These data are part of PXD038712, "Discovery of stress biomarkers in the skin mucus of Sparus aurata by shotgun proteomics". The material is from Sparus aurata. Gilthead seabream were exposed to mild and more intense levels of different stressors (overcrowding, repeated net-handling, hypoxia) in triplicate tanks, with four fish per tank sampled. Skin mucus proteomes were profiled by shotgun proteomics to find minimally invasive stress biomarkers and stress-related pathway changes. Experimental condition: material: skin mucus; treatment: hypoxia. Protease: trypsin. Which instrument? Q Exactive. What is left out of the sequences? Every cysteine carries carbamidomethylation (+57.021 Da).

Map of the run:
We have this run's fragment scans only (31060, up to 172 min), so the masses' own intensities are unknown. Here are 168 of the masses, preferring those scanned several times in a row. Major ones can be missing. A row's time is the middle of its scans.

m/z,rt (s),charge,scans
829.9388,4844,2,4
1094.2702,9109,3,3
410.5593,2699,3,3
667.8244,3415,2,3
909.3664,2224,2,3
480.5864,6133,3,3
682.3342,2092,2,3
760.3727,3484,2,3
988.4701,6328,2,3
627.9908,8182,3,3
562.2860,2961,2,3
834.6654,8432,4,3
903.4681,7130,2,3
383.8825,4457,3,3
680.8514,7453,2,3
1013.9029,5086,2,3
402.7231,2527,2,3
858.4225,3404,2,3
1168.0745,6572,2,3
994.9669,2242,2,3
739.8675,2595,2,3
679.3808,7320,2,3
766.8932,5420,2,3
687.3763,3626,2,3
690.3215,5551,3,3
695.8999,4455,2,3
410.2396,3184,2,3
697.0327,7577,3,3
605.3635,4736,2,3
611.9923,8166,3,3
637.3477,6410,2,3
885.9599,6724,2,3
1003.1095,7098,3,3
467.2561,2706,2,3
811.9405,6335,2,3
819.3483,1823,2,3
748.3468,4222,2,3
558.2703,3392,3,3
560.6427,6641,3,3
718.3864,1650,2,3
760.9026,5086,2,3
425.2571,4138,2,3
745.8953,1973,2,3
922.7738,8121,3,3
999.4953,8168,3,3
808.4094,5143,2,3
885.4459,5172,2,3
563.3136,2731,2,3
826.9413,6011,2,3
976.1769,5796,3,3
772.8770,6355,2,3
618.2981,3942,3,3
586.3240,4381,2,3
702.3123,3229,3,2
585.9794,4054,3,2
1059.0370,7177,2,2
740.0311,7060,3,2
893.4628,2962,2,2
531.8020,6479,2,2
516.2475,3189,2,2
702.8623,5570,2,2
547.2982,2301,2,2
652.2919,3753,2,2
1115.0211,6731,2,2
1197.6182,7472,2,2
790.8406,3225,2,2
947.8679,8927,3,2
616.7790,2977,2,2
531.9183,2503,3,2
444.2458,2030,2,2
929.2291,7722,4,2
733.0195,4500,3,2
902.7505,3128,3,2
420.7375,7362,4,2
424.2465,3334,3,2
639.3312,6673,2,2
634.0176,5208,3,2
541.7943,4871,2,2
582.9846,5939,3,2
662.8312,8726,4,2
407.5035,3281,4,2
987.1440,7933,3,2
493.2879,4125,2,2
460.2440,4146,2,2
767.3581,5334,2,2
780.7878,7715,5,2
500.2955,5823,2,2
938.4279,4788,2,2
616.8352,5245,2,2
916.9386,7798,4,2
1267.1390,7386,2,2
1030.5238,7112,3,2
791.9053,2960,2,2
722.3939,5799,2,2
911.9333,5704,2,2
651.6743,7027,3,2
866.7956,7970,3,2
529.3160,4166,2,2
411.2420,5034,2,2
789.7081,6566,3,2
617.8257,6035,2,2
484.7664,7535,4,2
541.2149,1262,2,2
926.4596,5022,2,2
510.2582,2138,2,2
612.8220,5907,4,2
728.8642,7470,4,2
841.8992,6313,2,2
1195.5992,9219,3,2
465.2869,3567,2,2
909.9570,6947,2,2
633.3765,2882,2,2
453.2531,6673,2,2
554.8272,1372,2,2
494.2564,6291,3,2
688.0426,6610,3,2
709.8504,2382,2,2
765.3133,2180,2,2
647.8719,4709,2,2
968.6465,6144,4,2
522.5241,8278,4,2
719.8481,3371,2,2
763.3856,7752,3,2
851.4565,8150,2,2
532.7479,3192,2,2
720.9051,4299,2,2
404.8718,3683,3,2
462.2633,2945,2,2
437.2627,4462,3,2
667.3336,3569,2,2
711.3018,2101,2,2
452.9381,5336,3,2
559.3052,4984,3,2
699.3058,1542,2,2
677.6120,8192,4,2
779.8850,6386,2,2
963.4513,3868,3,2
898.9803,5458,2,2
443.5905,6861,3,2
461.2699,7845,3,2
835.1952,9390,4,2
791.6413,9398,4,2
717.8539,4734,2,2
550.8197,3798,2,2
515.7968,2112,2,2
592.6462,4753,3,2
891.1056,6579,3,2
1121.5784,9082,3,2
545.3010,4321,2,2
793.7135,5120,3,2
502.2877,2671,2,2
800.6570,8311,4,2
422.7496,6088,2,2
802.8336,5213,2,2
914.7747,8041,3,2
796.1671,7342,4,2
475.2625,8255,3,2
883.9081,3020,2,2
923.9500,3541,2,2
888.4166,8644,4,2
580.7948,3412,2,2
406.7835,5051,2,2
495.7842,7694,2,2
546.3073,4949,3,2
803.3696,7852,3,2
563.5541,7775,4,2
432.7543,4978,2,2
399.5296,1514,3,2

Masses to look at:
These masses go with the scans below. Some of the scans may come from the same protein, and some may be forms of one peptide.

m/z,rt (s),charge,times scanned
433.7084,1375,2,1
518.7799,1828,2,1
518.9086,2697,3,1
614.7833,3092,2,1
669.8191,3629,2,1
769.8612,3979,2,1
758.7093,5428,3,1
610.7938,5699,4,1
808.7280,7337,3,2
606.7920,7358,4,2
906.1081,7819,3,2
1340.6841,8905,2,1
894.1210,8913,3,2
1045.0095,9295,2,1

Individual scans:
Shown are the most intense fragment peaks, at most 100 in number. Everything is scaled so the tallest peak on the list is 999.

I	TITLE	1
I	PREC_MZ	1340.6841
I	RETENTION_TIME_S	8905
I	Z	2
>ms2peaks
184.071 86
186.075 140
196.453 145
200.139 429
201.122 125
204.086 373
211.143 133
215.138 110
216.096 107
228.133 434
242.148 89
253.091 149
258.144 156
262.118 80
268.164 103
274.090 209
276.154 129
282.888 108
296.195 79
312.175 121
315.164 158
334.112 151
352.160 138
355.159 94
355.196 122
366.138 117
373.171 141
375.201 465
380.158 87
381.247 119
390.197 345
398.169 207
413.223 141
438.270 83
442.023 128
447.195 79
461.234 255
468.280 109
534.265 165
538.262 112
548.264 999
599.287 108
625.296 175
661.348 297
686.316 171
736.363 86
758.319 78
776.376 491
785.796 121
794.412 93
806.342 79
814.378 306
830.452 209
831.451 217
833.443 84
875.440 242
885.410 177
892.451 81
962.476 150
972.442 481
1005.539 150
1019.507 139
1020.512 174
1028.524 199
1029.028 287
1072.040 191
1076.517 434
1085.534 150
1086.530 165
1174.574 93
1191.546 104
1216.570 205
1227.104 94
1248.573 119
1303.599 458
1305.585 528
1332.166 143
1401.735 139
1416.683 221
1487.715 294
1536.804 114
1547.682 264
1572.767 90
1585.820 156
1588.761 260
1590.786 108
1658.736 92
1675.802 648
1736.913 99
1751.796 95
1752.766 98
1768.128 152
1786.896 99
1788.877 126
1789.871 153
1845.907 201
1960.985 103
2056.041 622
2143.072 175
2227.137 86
Peptide candidates:
  NIFYSPLGISTALSMLSAGASGETHR, probability 90%
Peak labels: y(2)+ = 312.175 | y(3)+ = 413.223 | y(5)+ = 599.287 | y(6)+ = 686.316 | y(8)+ = 814.378 | y(9)+ = 885.410 | y(10)+ = 972.442 | y(11)+ = 1085.534 | y(12)+ = 1216.570 | y(13)+ = 1303.599 | y(14)+ = 1416.683 | y(15)+ = 1487.715 | y(16)+ = 1588.761 | y(17)+ = 1675.802 | y(18)+ = 1788.877 | y(19)+ = 1845.907 | y(21)+ = 2056.041 | y(21)++ = 1028.524 | y(22)+ = 2143.072 | y(22)++ = 1072.040 | y(24)++ = 1227.104 | b(2)+ = 228.133 | b(3)+ = 375.201 | b(4)+ = 538.262 | b(5)+ = 625.296 | b(8)+ = 892.451 | b(9)+ = 1005.539 | y(21)-H2O++ = 1019.507 | a(2)+ = 200.139 | precursor-NH3++ = 1332.166 | int(IS) = 201.122 | int(PL) = 211.143 | int(SAG) = 216.096 | int(GIS) = 258.144 | int(PLG) = 268.164 | int(SPLG) = 355.196 | int(FYS-H2O) = 380.158 | int(PLGI) = 381.247 | int(FYS) = 398.169 | int(YSPL) = 461.234 | int(PLGIS) = 468.280 | y(21)++ M+1 = 1029.028 | y(11)+ M+1 = 1086.530 | y(18)+ M+1 = 1789.871

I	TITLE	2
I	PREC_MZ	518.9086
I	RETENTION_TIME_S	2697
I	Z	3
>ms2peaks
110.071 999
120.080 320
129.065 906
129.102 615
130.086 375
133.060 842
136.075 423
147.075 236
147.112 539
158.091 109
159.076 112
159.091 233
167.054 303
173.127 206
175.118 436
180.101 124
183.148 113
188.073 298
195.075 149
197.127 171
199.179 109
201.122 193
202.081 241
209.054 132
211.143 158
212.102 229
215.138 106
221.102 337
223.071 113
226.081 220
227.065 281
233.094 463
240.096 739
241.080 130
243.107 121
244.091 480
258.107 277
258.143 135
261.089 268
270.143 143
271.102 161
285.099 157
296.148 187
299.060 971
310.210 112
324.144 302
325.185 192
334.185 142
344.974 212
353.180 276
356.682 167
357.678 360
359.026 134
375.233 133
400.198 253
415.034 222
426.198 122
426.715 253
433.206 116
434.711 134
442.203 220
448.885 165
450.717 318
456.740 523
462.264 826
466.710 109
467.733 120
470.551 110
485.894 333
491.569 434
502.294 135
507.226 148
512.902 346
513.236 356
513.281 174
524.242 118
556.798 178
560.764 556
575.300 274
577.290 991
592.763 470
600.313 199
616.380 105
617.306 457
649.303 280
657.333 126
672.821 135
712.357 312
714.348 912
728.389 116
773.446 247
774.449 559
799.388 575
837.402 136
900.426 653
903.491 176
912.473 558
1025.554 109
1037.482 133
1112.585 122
Peptide candidates:
  EQIM(+15.99)HWHDSLSR, probability 99%
Peak labels: y(1)+ = 175.118 | y(3)+ = 375.233 | y(4)+ = 462.264 | y(5)+ = 577.290 | y(6)+ = 714.348 | y(6)++ = 357.678 | y(7)+ = 900.426 | y(7)++ = 450.717 | y(8)+ = 1037.482 | y(9)++ = 592.763 | y(10)++ = 649.303 | y(10)+++ = 433.206 | b(2)+ = 258.107 | y(1)-NH3+ = 158.091 | y(7)-NH3++ = 442.203 | y(9)-CH4SO++ = 560.764 | y(10)-CH4SO++ = 617.306 | b(2)-H2O+ = 240.096 | b(2)-NH3+ = 241.080 | b(3)-H2O+ = 353.180 | precursor-H2O+++ = 512.902 | H immonium = 110.071 | W immonium = 159.091 | precursor-H2O+++ M+1 = 513.236

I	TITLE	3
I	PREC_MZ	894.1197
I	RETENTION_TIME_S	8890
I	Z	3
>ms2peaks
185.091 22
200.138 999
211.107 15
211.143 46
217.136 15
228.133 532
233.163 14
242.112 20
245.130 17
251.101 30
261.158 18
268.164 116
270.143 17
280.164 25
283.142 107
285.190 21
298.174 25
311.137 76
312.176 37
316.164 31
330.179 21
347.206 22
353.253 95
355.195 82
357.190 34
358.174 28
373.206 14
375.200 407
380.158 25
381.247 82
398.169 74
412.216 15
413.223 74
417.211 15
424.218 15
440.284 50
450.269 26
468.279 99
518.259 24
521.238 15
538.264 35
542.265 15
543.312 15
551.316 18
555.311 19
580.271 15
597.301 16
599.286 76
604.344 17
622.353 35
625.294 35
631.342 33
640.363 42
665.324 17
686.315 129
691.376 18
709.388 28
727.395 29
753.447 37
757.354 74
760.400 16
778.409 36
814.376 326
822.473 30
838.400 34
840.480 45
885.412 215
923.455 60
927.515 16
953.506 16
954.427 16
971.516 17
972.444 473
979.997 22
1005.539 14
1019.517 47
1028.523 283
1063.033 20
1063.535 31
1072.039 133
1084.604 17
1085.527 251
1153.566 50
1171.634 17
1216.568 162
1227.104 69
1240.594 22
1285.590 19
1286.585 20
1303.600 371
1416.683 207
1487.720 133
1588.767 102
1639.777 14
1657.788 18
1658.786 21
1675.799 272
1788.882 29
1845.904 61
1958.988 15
Same neutral mass as scan 1, in a different charge state and at about the same time. Recurring here: scan 1's y(15)+, y(16)+, y(17)+, y(18)+, y(19)+, y(21)++, y(22)++ and y(24)++.
Peptide candidates:
  NIFYSPLGISTALSMLSAGASGETHR, probability 99%
Peak labels: y(2)+ = 312.176 | y(3)+ = 413.223 | y(4)+ = 542.265 | y(5)+ = 599.286 | y(6)+ = 686.315 | y(7)+ = 757.354 | y(8)+ = 814.376 | y(9)+ = 885.412 | y(10)+ = 972.444 | y(11)+ = 1085.527 | y(12)+ = 1216.568 | y(13)+ = 1303.600 | y(14)+ = 1416.683 | y(15)+ = 1487.720 | y(16)+ = 1588.767 | y(17)+ = 1675.799 | y(17)++ = 838.400 | y(18)+ = 1788.882 | y(19)+ = 1845.904 | y(19)++ = 923.455 | y(20)+ = 1958.988 | y(20)++ = 979.997 | y(21)++ = 1028.523 | y(22)++ = 1072.039 | y(23)++ = 1153.566 | y(24)++ = 1227.104 | b(2)+ = 228.133 | b(3)+ = 375.200 | b(4)+ = 538.264 | b(5)+ = 625.294 | b(9)+ = 1005.539 | y(10)-H2O+ = 954.427 | y(13)-H2O+ = 1285.590 | y(17)-H2O+ = 1657.788 | y(17)-NH3+ = 1658.786 | y(21)-H2O++ = 1019.517 | y(22)-H2O++ = 1063.033 | y(22)-NH3++ = 1063.535 | b(2)-NH3+ = 211.107 | b(3)-H2O+ = 357.190 | b(3)-NH3+ = 358.174 | b(4)-NH3+ = 521.238 | a(2)+ = 200.138 | a(3)+ = 347.206 | a(5)+ = 597.301 | int(SP) = 185.091 | int(PL) = 211.143 | int(ML-CO) = 217.136 | int(IF-CO) = 233.163 | int(ML) = 245.130 | int(YS) = 251.101 | int(IF) = 261.158 | int(PLG) = 268.164 | int(SPL-H2O) = 280.164 | int(FY-CO) = 283.142 | int(SPL) = 298.174 | int(FY) = 311.137 | int(SPLG) = 355.195 | int(ISTA) = 373.206 | int(FYS-H2O) = 380.158 | int(PLGI) = 381.247 | int(FYS) = 398.169 | int(IFY) = 424.218 | int(PLGIS) = 468.279 | y(13)-H2O+ M+1 = 1286.585

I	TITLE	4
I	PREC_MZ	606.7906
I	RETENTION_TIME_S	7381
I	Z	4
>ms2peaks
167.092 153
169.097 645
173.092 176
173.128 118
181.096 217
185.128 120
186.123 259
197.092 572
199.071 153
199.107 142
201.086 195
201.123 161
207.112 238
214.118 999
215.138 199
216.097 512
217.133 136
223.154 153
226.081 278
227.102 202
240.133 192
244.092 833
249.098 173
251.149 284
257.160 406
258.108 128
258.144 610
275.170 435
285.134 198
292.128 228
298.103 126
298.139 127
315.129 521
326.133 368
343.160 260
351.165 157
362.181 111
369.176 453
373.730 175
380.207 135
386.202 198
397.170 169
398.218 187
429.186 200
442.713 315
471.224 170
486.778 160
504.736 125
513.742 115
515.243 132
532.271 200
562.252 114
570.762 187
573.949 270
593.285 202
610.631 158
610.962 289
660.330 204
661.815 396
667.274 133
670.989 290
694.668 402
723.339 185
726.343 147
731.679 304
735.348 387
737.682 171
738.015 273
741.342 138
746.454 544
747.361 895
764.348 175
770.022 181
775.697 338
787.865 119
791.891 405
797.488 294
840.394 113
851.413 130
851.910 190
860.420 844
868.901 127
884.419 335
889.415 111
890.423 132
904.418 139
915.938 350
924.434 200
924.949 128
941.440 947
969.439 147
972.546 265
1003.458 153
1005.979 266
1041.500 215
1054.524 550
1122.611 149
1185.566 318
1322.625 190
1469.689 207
Peptide candidates:
  VNEAYQHLFHMLGHSQQEQK, probability 99%
Peak labels: y(2)+ = 275.170 | y(4)+ = 532.271 | y(5)+ = 660.330 | y(6)+ = 747.361 | y(7)+ = 884.419 | y(7)++ = 442.713 | y(8)+ = 941.440 | y(8)++ = 471.224 | y(9)+ = 1054.524 | y(10)+ = 1185.566 | y(10)++ = 593.285 | y(11)+ = 1322.625 | y(11)++ = 661.815 | y(12)+ = 1469.689 | y(12)++ = 735.348 | y(13)++ = 791.891 | y(14)++ = 860.420 | y(14)+++ = 573.949 | y(16)++ = 1005.979 | y(16)+++ = 670.989 | y(17)++ = 1041.500 | y(17)+++ = 694.668 | y(18)+++ = 737.682 | y(19)+++ = 775.697 | b(2)+ = 214.118 | b(3)+ = 343.160 | y(2)-H2O+ = 257.160 | y(2)-NH3+ = 258.144 | y(3)-H2O+ = 386.202 | y(4)-NH3+ = 515.243 | y(12)-H2O++ = 726.343 | y(14)-H2O++ = 851.413 | y(14)-NH3++ = 851.910 | y(15)-NH3++ = 915.938 | b(2)-NH3+ = 197.092 | b(3)-NH3+ = 326.133 | b(4)-NH3+ = 397.170 | a(2)+ = 186.123 | int(EA-CO) = 173.092 | int(EA) = 201.086 | int(SQ) = 216.097 | int(HL-CO) = 223.154 | int(NE-H2O) = 226.081 | int(NE) = 244.092 | int(HL) = 251.149 | int(QE) = 258.108 | int(FH) = 285.134 | int(YQ) = 292.128 | int(NEA) = 315.129 | int(HLF) = 398.218 | int(YQH) = 429.186 | y(18)+++ M+1 = 738.015

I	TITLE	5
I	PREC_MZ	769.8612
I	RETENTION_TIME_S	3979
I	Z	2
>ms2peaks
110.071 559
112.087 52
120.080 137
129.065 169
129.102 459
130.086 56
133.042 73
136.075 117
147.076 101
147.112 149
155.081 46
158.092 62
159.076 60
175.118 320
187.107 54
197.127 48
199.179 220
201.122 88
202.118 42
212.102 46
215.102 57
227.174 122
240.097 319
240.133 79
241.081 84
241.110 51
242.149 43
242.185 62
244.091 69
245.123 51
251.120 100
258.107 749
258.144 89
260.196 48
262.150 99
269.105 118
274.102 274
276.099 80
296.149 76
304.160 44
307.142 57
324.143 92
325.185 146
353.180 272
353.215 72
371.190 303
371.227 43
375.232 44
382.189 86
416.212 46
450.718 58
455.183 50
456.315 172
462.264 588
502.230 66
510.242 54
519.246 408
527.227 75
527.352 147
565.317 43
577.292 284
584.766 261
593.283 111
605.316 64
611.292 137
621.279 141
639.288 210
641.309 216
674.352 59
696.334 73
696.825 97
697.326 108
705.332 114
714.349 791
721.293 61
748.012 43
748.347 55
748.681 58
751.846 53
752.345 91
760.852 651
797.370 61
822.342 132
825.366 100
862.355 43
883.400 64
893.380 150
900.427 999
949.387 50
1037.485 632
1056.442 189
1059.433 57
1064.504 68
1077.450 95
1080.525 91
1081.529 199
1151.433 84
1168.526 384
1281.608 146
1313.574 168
Against scan 2, the neutral mass is about 16.00 Da lighter. Recurring here: that scan's y(1)+, y(3)+, y(4)+, y(5)+, y(6)+, y(7)+, y(7)++ and y(8)+. Shifted by that mass, divided by the ion's charge: that scan's y(9)++ to 584.766, y(10)++ to 641.309.
Peptide candidates:
  EQIMHWHDSLSR, probability 99%
Peak labels: y(1)+ = 175.118 | y(2)+ = 262.150 | y(3)+ = 375.232 | y(4)+ = 462.264 | y(5)+ = 577.292 | y(6)+ = 714.349 | y(7)+ = 900.427 | y(7)++ = 450.718 | y(8)+ = 1037.485 | y(8)++ = 519.246 | y(9)+ = 1168.526 | y(9)++ = 584.766 | y(10)+ = 1281.608 | y(10)++ = 641.309 | y(11)++ = 705.332 | b(2)+ = 258.107 | b(3)+ = 371.190 | b(4)+ = 502.230 | b(5)+ = 639.288 | b(6)+ = 825.366 | b(8)+ = 1077.450 | y(1)-NH3+ = 158.092 | y(2)-NH3+ = 245.123 | y(6)-H2O+ = 696.334 | y(6)-NH3+ = 697.326 | y(7)-NH3+ = 883.400 | y(8)-H2O++ = 510.242 | y(11)-NH3++ = 696.825 | b(2)-H2O+ = 240.097 | b(2)-NH3+ = 241.081 | b(3)-H2O+ = 353.180 | b(5)-H2O+ = 621.279 | b(8)-H2O+ = 1059.433 | a(5)+ = 611.292 | a(6)+ = 797.370 | precursor-H2O++ = 760.852 | int(SL) = 201.122 | int(MH-CO) = 241.110 | int(QI) = 242.149 | int(MH) = 269.105 | int(HW-CO) = 296.149 | int(HW) = 324.143 | int(IMH) = 382.189 | int(MHW) = 455.183 | H immonium = 110.071 | R-NH3 immonium = 112.087

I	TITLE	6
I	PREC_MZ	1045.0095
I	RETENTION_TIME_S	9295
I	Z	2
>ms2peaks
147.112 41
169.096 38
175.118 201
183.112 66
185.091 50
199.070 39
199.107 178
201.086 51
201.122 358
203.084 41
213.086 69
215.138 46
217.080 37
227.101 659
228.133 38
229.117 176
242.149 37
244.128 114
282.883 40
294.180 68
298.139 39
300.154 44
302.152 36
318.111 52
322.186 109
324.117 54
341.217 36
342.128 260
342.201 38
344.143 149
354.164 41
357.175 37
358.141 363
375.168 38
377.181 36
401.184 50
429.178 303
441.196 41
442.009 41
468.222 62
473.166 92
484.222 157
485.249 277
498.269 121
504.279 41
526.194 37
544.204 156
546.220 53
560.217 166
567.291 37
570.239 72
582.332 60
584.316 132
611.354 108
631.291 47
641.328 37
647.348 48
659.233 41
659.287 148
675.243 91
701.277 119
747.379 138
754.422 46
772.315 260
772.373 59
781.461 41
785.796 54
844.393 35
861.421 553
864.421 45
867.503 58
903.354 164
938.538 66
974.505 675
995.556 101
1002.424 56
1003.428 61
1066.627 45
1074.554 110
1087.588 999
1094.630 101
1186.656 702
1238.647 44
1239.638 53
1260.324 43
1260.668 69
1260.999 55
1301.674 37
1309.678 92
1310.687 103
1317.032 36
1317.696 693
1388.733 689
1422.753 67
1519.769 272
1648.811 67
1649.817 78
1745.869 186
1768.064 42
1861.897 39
Peptide candidates:
  DLDPEMAMVLINYVYFR, probability 99%
Peak labels: y(1)+ = 175.118 | y(2)+ = 322.186 | y(3)+ = 485.249 | y(4)+ = 584.316 | y(5)+ = 747.379 | y(6)+ = 861.421 | y(7)+ = 974.505 | y(8)+ = 1087.588 | y(9)+ = 1186.656 | y(10)+ = 1317.696 | y(11)+ = 1388.733 | y(12)+ = 1519.769 | y(13)+ = 1648.811 | y(14)+ = 1745.869 | b(2)+ = 229.117 | b(3)+ = 344.143 | b(4)+ = 441.196 | b(5)+ = 570.239 | b(6)+ = 701.277 | b(7)+ = 772.315 | b(8)+ = 903.354 | b(9)+ = 1002.424 | y(3)-NH3+ = 468.222 | y(4)-NH3+ = 567.291 | y(6)-NH3+ = 844.393 | a(2)+ = 201.122 | int(DP-CO) = 185.091 | int(PE-CO) = 199.107 | int(MA) = 203.084 | int(DP) = 213.086 | int(PE) = 227.101 | int(IN) = 228.133 | int(AMV) = 302.152 | int(DPE-H2O) = 324.117 | int(LIN) = 341.217 | int(DPE) = 342.128 | int(PEM) = 358.141 | int(NYV) = 377.181 | int(PEMA) = 429.178 | int(DPEM) = 473.166 | int(LINY) = 504.279 | int(PEMAM) = 560.217 | int(PEMAMV) = 659.287 | b(9)+ M+1 = 1003.428 | y(13)+ M+1 = 1649.817
Probably co-isolated: RTGPAVATLAGVSEAESLIADNEVAVIGFFK (3+), giving y(1)+ = 147.112 | y(2)+ = 294.180 | y(4)+ = 498.269 | b(6)+ = 582.332 | y(5)+ = 611.354 | b(8)+ = 754.422 | y(7)+ = 781.461 | b(9)+ = 867.503 | b(10)+ = 938.538 | b(11)+ = 995.556 | b(12)+ = 1094.630 | y(12)+ = 1309.678 | y(13)+ = 1422.753

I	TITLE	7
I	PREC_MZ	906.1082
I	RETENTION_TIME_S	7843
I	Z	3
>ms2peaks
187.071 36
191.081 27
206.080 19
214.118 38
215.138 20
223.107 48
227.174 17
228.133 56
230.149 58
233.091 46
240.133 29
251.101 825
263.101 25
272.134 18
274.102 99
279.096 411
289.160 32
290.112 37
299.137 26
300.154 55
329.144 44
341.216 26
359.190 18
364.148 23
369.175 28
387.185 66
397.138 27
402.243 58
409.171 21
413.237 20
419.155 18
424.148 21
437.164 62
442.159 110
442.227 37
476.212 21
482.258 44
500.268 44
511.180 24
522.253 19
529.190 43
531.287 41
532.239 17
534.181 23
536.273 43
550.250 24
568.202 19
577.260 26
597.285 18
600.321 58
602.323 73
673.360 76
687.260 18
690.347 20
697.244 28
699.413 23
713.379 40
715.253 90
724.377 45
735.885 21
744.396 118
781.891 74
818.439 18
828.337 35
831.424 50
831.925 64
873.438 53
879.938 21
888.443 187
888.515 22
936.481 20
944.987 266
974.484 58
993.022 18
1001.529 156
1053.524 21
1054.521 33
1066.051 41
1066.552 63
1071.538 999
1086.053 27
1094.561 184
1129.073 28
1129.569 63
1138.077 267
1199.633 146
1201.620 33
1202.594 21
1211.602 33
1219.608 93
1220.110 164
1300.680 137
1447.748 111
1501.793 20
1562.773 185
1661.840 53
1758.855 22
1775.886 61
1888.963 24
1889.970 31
Peptide candidates:
  DYYSGEILNVDFTKPTEAAAEINR, probability 99%
Peak labels: y(2)+ = 289.160 | y(3)+ = 402.243 | y(4)+ = 531.287 | y(5)+ = 602.323 | y(6)+ = 673.360 | y(7)+ = 744.396 | y(8)+ = 873.438 | y(9)+ = 974.484 | y(10)+ = 1071.538 | y(10)++ = 536.273 | y(11)+ = 1199.633 | y(11)++ = 600.321 | y(12)+ = 1300.680 | y(13)+ = 1447.748 | y(13)++ = 724.377 | y(14)+ = 1562.773 | y(14)++ = 781.891 | y(15)+ = 1661.840 | y(15)++ = 831.424 | y(16)+ = 1775.886 | y(16)++ = 888.443 | y(17)+ = 1888.963 | y(17)++ = 944.987 | y(18)++ = 1001.529 | y(19)++ = 1066.051 | y(20)++ = 1094.561 | y(21)++ = 1138.077 | y(22)++ = 1219.608 | b(2)+ = 279.096 | b(3)+ = 442.159 | b(4)+ = 529.190 | b(6)+ = 715.253 | b(7)+ = 828.337 | y(2)-NH3+ = 272.134 | y(10)-H2O+ = 1053.524 | y(10)-NH3+ = 1054.521 | y(16)-NH3+ = 1758.855 | y(16)-NH3++ = 879.938 | y(17)-NH3++ = 936.481 | y(18)-NH3++ = 993.022 | y(20)-NH3++ = 1086.053 | y(21)-H2O++ = 1129.073 | y(21)-NH3++ = 1129.569 | b(3)-H2O+ = 424.148 | b(4)-H2O+ = 511.180 | b(5)-H2O+ = 568.202 | b(6)-H2O+ = 697.244 | a(2)+ = 251.101 | a(6)+ = 687.260 | int(GE) = 187.071 | int(NV) = 214.118 | int(IL) = 227.174 | int(LN) = 228.133 | int(TK) = 230.149 | int(DF) = 263.101 | int(SGE) = 274.102 | int(GEI) = 300.154 | int(NVD) = 329.144 | int(ILN) = 341.216 | int(DFT) = 364.148 | int(SGEI) = 387.185 | int(GEIL) = 413.237 | int(YSGE) = 437.164 | int(LNVD) = 442.227 | int(NVDF) = 476.212 | y(15)++ M+1 = 831.925 | y(19)++ M+1 = 1066.552 | y(22)++ M+1 = 1220.110 | y(17)+ M+1 = 1889.970

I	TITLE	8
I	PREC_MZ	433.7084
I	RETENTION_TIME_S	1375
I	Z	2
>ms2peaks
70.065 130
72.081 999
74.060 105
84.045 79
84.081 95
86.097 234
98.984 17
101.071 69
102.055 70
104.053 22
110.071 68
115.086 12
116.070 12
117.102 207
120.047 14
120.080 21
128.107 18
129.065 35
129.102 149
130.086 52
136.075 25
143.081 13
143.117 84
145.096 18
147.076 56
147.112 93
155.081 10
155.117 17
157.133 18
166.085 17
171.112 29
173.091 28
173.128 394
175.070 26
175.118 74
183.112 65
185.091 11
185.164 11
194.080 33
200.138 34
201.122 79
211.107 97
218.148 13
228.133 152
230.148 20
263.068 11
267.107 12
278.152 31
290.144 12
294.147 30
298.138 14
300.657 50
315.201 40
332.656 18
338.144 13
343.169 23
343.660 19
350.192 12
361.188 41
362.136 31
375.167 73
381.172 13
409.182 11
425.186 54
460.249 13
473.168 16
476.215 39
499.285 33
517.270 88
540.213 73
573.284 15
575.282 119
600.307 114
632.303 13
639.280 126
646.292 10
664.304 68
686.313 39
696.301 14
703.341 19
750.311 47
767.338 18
Peptide candidates:
  VQVDMM(+15.99)K, probability 50%
  VQVDM(+15.99)MK, probability 45%
The doubt is over which residue is modified.
Peak labels (best match): y(1)+ = 147.112 | y(2)+ = 294.147 | y(3)+ = 425.186 | y(4)+ = 540.213 | y(5)+ = 639.280 | y(6)+ = 767.338 | b(2)+ = 228.133 | y(1)-H2O+ = 129.102 | y(1)-NH3+ = 130.086 | y(2)-CH4SO+ = 230.148 | y(3)-CH4SO+ = 361.188 | y(4)-CH4SO+ = 476.215 | y(5)-CH4SO+ = 575.282 | y(6)-CH4SO+ = 703.341 | y(6)-NH3+ = 750.311 | y(6)-H2O++ = 375.167 | b(2)-NH3+ = 211.107 | a(2)+ = 200.138 | V immonium = 72.081 | Q-NH3 immonium = 84.045 | K-NH3 immonium = 84.081 | Q immonium = 101.071 | M immonium = 104.053

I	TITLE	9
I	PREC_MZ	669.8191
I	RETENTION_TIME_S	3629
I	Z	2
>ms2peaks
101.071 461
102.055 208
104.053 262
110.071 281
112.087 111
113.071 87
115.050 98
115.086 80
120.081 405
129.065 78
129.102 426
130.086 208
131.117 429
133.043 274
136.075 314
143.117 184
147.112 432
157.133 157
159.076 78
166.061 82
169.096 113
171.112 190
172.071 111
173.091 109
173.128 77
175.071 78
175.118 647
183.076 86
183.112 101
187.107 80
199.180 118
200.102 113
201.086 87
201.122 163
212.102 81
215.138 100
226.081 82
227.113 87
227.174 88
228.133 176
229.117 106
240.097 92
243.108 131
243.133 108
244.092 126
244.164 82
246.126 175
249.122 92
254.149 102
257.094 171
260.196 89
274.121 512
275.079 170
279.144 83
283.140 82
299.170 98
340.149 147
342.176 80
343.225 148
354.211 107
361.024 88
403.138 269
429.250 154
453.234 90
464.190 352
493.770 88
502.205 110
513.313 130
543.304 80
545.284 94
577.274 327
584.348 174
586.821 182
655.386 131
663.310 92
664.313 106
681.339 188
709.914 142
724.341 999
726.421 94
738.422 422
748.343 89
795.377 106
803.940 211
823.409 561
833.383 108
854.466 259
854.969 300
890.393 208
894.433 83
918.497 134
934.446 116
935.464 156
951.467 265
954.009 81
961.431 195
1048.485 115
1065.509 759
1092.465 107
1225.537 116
Peptide candidates:
  ICNQVFICER, probability 99%
Peak labels: y(1)+ = 175.118 | y(3)+ = 464.190 | y(4)+ = 577.274 | y(5)+ = 724.341 | y(6)+ = 823.409 | y(7)+ = 951.467 | y(8)+ = 1065.509 | y(9)+ = 1225.537 | b(2)+ = 274.121 | y(7)-NH3+ = 934.446 | y(8)-NH3+ = 1048.485 | a(2)+ = 246.126 | int(NQV) = 342.176 | int(CNQ) = 403.138 | int(CNQV) = 502.205 | Q immonium = 101.071 | E immonium = 102.055 | R-NH3 immonium = 112.087 | F immonium = 120.081 | C(cam) immonium = 133.043
Probably co-isolated: FTMAGCQPCIR (2+), giving b(2)+ = 249.122 | y(4)+ = 545.284 | y(7)+ = 890.393 | y(8)+ = 961.431 | y(9)+ = 1092.465

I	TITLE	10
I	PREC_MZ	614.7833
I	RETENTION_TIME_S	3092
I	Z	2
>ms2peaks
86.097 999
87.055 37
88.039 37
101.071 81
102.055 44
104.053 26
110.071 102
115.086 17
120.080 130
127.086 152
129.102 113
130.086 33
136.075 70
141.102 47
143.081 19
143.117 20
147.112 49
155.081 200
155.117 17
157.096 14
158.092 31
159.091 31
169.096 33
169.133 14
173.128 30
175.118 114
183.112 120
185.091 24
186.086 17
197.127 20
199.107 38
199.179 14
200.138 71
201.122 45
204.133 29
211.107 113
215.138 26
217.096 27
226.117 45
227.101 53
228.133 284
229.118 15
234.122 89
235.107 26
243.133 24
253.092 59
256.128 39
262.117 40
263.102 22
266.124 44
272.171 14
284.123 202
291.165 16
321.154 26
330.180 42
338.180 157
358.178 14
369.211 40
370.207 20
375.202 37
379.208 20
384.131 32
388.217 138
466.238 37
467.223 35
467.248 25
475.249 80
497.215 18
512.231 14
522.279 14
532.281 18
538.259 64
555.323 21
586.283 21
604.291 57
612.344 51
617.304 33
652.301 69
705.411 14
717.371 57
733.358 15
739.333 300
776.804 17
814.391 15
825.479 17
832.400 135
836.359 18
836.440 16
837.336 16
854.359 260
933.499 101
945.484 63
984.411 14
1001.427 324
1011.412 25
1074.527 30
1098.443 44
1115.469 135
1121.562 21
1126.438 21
Peptide candidates:
  INFDSNAEYR, probability 99%
Peak labels: y(1)+ = 175.118 | y(2)+ = 338.180 | y(3)+ = 467.223 | y(4)+ = 538.259 | y(5)+ = 652.301 | y(6)+ = 739.333 | y(7)+ = 854.359 | y(8)+ = 1001.427 | y(9)+ = 1115.469 | b(2)+ = 228.133 | b(3)+ = 375.202 | y(1)-NH3+ = 158.092 | y(2)-NH3+ = 321.154 | y(7)-NH3+ = 837.336 | y(9)-NH3+ = 1098.443 | b(2)-NH3+ = 211.107 | b(3)-NH3+ = 358.178 | a(2)+ = 200.138 | int(NA) = 186.086 | int(NF-CO) = 234.122 | int(FD-CO) = 235.107 | int(NF) = 262.117 | int(FD) = 263.102 | L/I immonium = 86.097 | N immonium = 87.055 | D immonium = 88.039 | E immonium = 102.055 | F immonium = 120.080 | Y immonium = 136.075

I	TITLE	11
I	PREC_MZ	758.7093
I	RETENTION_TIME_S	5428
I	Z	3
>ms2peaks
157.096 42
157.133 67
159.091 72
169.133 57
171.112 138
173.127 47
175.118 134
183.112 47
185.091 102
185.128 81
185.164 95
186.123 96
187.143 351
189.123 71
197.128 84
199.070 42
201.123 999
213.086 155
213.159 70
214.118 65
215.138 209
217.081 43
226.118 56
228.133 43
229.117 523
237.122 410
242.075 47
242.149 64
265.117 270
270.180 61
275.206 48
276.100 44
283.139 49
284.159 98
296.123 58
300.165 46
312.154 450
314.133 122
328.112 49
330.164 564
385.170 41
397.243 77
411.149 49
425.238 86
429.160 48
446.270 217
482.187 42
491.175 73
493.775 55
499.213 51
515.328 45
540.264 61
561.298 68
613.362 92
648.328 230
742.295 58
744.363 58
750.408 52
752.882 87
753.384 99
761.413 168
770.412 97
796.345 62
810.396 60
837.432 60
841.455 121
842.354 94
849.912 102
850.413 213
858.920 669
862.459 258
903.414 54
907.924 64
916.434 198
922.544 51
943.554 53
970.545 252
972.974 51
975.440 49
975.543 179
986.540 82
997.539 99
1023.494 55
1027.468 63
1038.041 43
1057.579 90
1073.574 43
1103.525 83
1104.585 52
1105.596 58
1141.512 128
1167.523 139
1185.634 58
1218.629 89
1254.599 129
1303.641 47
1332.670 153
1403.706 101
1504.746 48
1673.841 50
Peptide candidates:
  DLTLDPDTANNELTLSDGNKK, probability 99%
Peak labels: y(2)+ = 275.206 | y(4)+ = 446.270 | y(5)+ = 561.298 | y(6)+ = 648.328 | y(7)+ = 761.413 | y(8)+ = 862.459 | y(9)+ = 975.543 | y(10)+ = 1104.585 | y(11)+ = 1218.629 | y(12)+ = 1332.670 | y(13)+ = 1403.706 | y(14)+ = 1504.746 | y(14)++ = 752.882 | y(15)++ = 810.396 | y(16)++ = 858.920 | y(17)++ = 916.434 | y(18)++ = 972.974 | y(19)++ = 1023.494 | b(2)+ = 229.117 | b(3)+ = 330.164 | y(14)-NH3++ = 744.363 | y(16)-H2O++ = 849.912 | y(16)-NH3++ = 850.413 | y(17)-NH3++ = 907.924 | b(3)-H2O+ = 312.154 | b(4)-H2O+ = 425.238 | b(5)-H2O+ = 540.264 | a(2)+ = 201.123 | int(DP-CO) = 185.091 | int(LT-CO) = 187.143 | int(LT-H2O) = 197.128 | int(DT-H2O) = 199.070 | int(DP) = 213.086 | int(LT) = 215.138 | int(DT) = 217.081 | int(PDT-H2O) = 296.123 | int(GNK) = 300.165 | int(PDT) = 314.133 | int(DPD) = 328.112 | int(PDTA) = 385.170 | int(DPDT) = 429.160 | int(PDTAN) = 499.213 | y(14)++ M+1 = 753.384 | y(10)+ M+1 = 1105.596

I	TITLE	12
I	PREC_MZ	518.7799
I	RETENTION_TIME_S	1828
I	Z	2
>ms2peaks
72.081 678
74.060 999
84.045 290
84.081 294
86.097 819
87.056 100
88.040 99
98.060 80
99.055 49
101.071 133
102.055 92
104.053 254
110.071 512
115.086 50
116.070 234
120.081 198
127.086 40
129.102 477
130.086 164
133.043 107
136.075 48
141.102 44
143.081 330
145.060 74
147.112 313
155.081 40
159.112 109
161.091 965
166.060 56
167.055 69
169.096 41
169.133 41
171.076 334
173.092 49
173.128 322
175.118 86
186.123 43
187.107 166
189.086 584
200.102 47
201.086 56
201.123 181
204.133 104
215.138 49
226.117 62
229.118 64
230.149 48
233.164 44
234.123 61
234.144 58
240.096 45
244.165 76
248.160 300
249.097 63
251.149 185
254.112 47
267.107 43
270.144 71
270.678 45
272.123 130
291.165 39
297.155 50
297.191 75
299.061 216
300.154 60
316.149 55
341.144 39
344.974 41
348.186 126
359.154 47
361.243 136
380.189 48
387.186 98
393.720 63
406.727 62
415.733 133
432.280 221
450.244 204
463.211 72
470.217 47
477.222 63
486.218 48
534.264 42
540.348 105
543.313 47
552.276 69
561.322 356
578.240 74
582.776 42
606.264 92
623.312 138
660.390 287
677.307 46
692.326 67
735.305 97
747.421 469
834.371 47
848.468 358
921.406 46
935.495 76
Peptide candidates:
  TSKLANMGSK, probability 40%
Peak labels: y(1)+ = 147.112 | y(2)+ = 234.144 | y(3)+ = 291.165 | y(8)+ = 848.468 | y(9)+ = 935.495 | b(2)+ = 189.086 | y(1)-H2O+ = 129.102 | y(1)-NH3+ = 130.086 | y(8)-H2O++ = 415.733 | b(2)-H2O+ = 171.076 | b(3)-NH3+ = 300.154 | a(1)+ = 74.060 | a(2)+ = 161.091 | K-NH3 immonium = 84.081 | L/I immonium = 86.097 | N immonium = 87.056 | M immonium = 104.053
Probably co-isolated: LHETAAM(+15.99)AAQHSMVDDGSGK (4+), giving y(2)+ = 204.133 | b(2)+ = 251.149 | y(4)+ = 348.186 | b(3)+ = 380.189 | y(5)+ = 463.211 | b(5)+ = 552.276 | y(6)+ = 578.240 | b(6)+ = 623.312 | y(7)+ = 677.307

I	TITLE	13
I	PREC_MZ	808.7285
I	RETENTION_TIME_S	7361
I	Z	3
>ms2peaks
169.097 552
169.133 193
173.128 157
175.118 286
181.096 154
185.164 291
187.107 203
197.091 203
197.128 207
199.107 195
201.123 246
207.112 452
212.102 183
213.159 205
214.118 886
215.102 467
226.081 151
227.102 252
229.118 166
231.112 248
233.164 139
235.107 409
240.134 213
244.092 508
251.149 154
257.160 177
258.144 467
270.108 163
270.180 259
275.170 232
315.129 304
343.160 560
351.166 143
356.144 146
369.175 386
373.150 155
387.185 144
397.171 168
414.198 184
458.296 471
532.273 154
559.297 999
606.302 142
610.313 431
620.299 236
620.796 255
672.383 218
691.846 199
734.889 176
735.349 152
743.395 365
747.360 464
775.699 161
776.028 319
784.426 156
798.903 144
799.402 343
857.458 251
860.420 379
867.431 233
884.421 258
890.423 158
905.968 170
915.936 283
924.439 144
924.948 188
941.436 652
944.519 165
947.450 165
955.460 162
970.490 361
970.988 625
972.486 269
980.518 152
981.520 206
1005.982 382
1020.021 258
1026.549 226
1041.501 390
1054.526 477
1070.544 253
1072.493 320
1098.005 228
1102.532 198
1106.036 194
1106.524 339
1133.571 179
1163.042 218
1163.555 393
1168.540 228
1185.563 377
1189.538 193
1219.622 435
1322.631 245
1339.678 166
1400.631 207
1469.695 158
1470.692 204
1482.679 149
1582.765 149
The same neutral mass as scan 4, at another charge and at about the same time. The peaks in common include scan 4's y(10)+, y(11)+, y(12)+, y(12)++, y(14)++, y(16)++, y(17)++ and y(19)+++.
Peptide candidates:
  VNEAYQHLFHMLGHSQQEQK, probability 90%
Peak labels: y(2)+ = 275.170 | y(4)+ = 532.273 | y(6)+ = 747.360 | y(7)+ = 884.421 | y(8)+ = 941.436 | y(9)+ = 1054.526 | y(10)+ = 1185.563 | y(11)+ = 1322.631 | y(12)+ = 1469.695 | y(12)++ = 735.349 | y(13)+ = 1582.765 | y(14)++ = 860.420 | y(15)++ = 924.439 | y(16)++ = 1005.982 | y(17)++ = 1041.501 | y(19)++ = 1163.042 | y(19)+++ = 775.699 | b(2)+ = 214.118 | b(3)+ = 343.160 | b(4)+ = 414.198 | b(8)+ = 955.460 | b(9)+ = 1102.532 | b(10)++ = 620.299 | y(2)-H2O+ = 257.160 | y(2)-NH3+ = 258.144 | y(3)-NH3+ = 387.185 | y(10)-NH3+ = 1168.540 | y(15)-NH3++ = 915.936 | b(2)-NH3+ = 197.091 | b(4)-NH3+ = 397.171 | int(NEA) = 315.129 | b(10)++ M+1 = 620.796 | y(19)+++ M+1 = 776.028 | y(15)++ M+1 = 924.948 | y(12)+ M+1 = 1470.692

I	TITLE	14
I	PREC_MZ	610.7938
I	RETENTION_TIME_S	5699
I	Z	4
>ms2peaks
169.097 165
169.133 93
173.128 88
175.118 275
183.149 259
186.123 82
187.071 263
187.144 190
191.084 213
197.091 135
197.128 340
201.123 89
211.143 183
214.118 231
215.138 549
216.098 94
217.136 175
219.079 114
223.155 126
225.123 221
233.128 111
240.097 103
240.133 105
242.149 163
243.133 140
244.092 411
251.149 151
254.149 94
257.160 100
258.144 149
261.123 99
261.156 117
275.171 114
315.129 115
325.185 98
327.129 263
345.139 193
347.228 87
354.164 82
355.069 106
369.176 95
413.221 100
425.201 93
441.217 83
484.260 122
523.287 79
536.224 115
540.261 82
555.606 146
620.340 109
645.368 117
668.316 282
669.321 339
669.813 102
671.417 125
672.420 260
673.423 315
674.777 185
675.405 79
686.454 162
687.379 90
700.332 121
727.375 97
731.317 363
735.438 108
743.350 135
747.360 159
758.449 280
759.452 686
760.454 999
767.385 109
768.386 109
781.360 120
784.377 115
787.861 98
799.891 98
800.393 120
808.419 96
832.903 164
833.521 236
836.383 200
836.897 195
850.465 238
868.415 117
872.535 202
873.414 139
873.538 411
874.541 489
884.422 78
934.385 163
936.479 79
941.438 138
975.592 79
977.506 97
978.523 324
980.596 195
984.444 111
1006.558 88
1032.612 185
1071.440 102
Against scan 13, this peptide measures about 15.98 Da heavier. Shared peaks include scan 13's b(2)+, y(2)+, y(6)+, y(7)+ and y(8)+. Shifted by that mass, divided by the ion's charge: that scan's y(12)++ to 743.350, y(14)++ to 868.415.
Peptide candidates:
  VNEAYQHLFHM(+15.99)LGHSQQEQK, probability 90%
Peak labels: y(2)+ = 275.171 | y(6)+ = 747.360 | y(7)+ = 884.422 | y(8)+ = 941.438 | y(11)++ = 669.813 | y(12)++ = 743.350 | y(13)++ = 799.891 | y(14)++ = 868.415 | b(2)+ = 214.118 | y(2)-H2O+ = 257.160 | y(2)-NH3+ = 258.144 | b(2)-NH3+ = 197.091 | a(2)+ = 186.123 | y(13)++ M+1 = 800.393

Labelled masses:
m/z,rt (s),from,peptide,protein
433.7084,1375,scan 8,VQVDMM(+15.99)K (site uncertain),SERPINA4
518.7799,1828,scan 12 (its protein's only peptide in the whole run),TSKLANMGSK (only a guess),"FRMD4A, if the peptide is right (rests on one peptide)"
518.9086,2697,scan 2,EQIM(+15.99)HWHDSLSR,SERPINA4
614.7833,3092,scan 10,INFDSNAEYR,SUCLA2
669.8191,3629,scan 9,ICNQVFICER,SUCLA2
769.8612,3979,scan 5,EQIMHWHDSLSR,SERPINA4
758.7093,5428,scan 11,DLTLDPDTANNELTLSDGNKK,B30.2/SPRY domain-containing protein (A0A671WVN1)
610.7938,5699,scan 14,VNEAYQHLFHM(+15.99)LGHSQQEQK,SERPINA4
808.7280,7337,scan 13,VNEAYQHLFHMLGHSQQEQK,SERPINA4
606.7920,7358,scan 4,VNEAYQHLFHMLGHSQQEQK,SERPINA4
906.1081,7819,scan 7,DYYSGEILNVDFTKPTEAAAEINR,SERPINA4
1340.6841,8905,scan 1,NIFYSPLGISTALSMLSAGASGETHR,SERPINA4
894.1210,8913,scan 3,NIFYSPLGISTALSMLSAGASGETHR,SERPINA4
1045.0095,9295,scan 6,DLDPEMAMVLINYVYFR,SERPINA4

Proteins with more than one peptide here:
- Scans 1, 2, 3, 4, 5, 6, 7, 8, 13 and 14: 6 peptides of Serpin peptidase inhibitor, clade A (alpha-1 antiproteinase, antitrypsin), member 1 (SERPINA4, A0A671VHN9). These scans cover residues 97-122, 138-157, 182-205, 221-237, 262-268 and 316-327 of its 440 residues.
- Scans 9 and 10: 2 peptides of Succinate--CoA ligase [ADP-forming] subunit beta, mitochondrial (SUCLA2, A0A671TS27). These scans cover residues 155-164 and 279-288 of its 467 residues.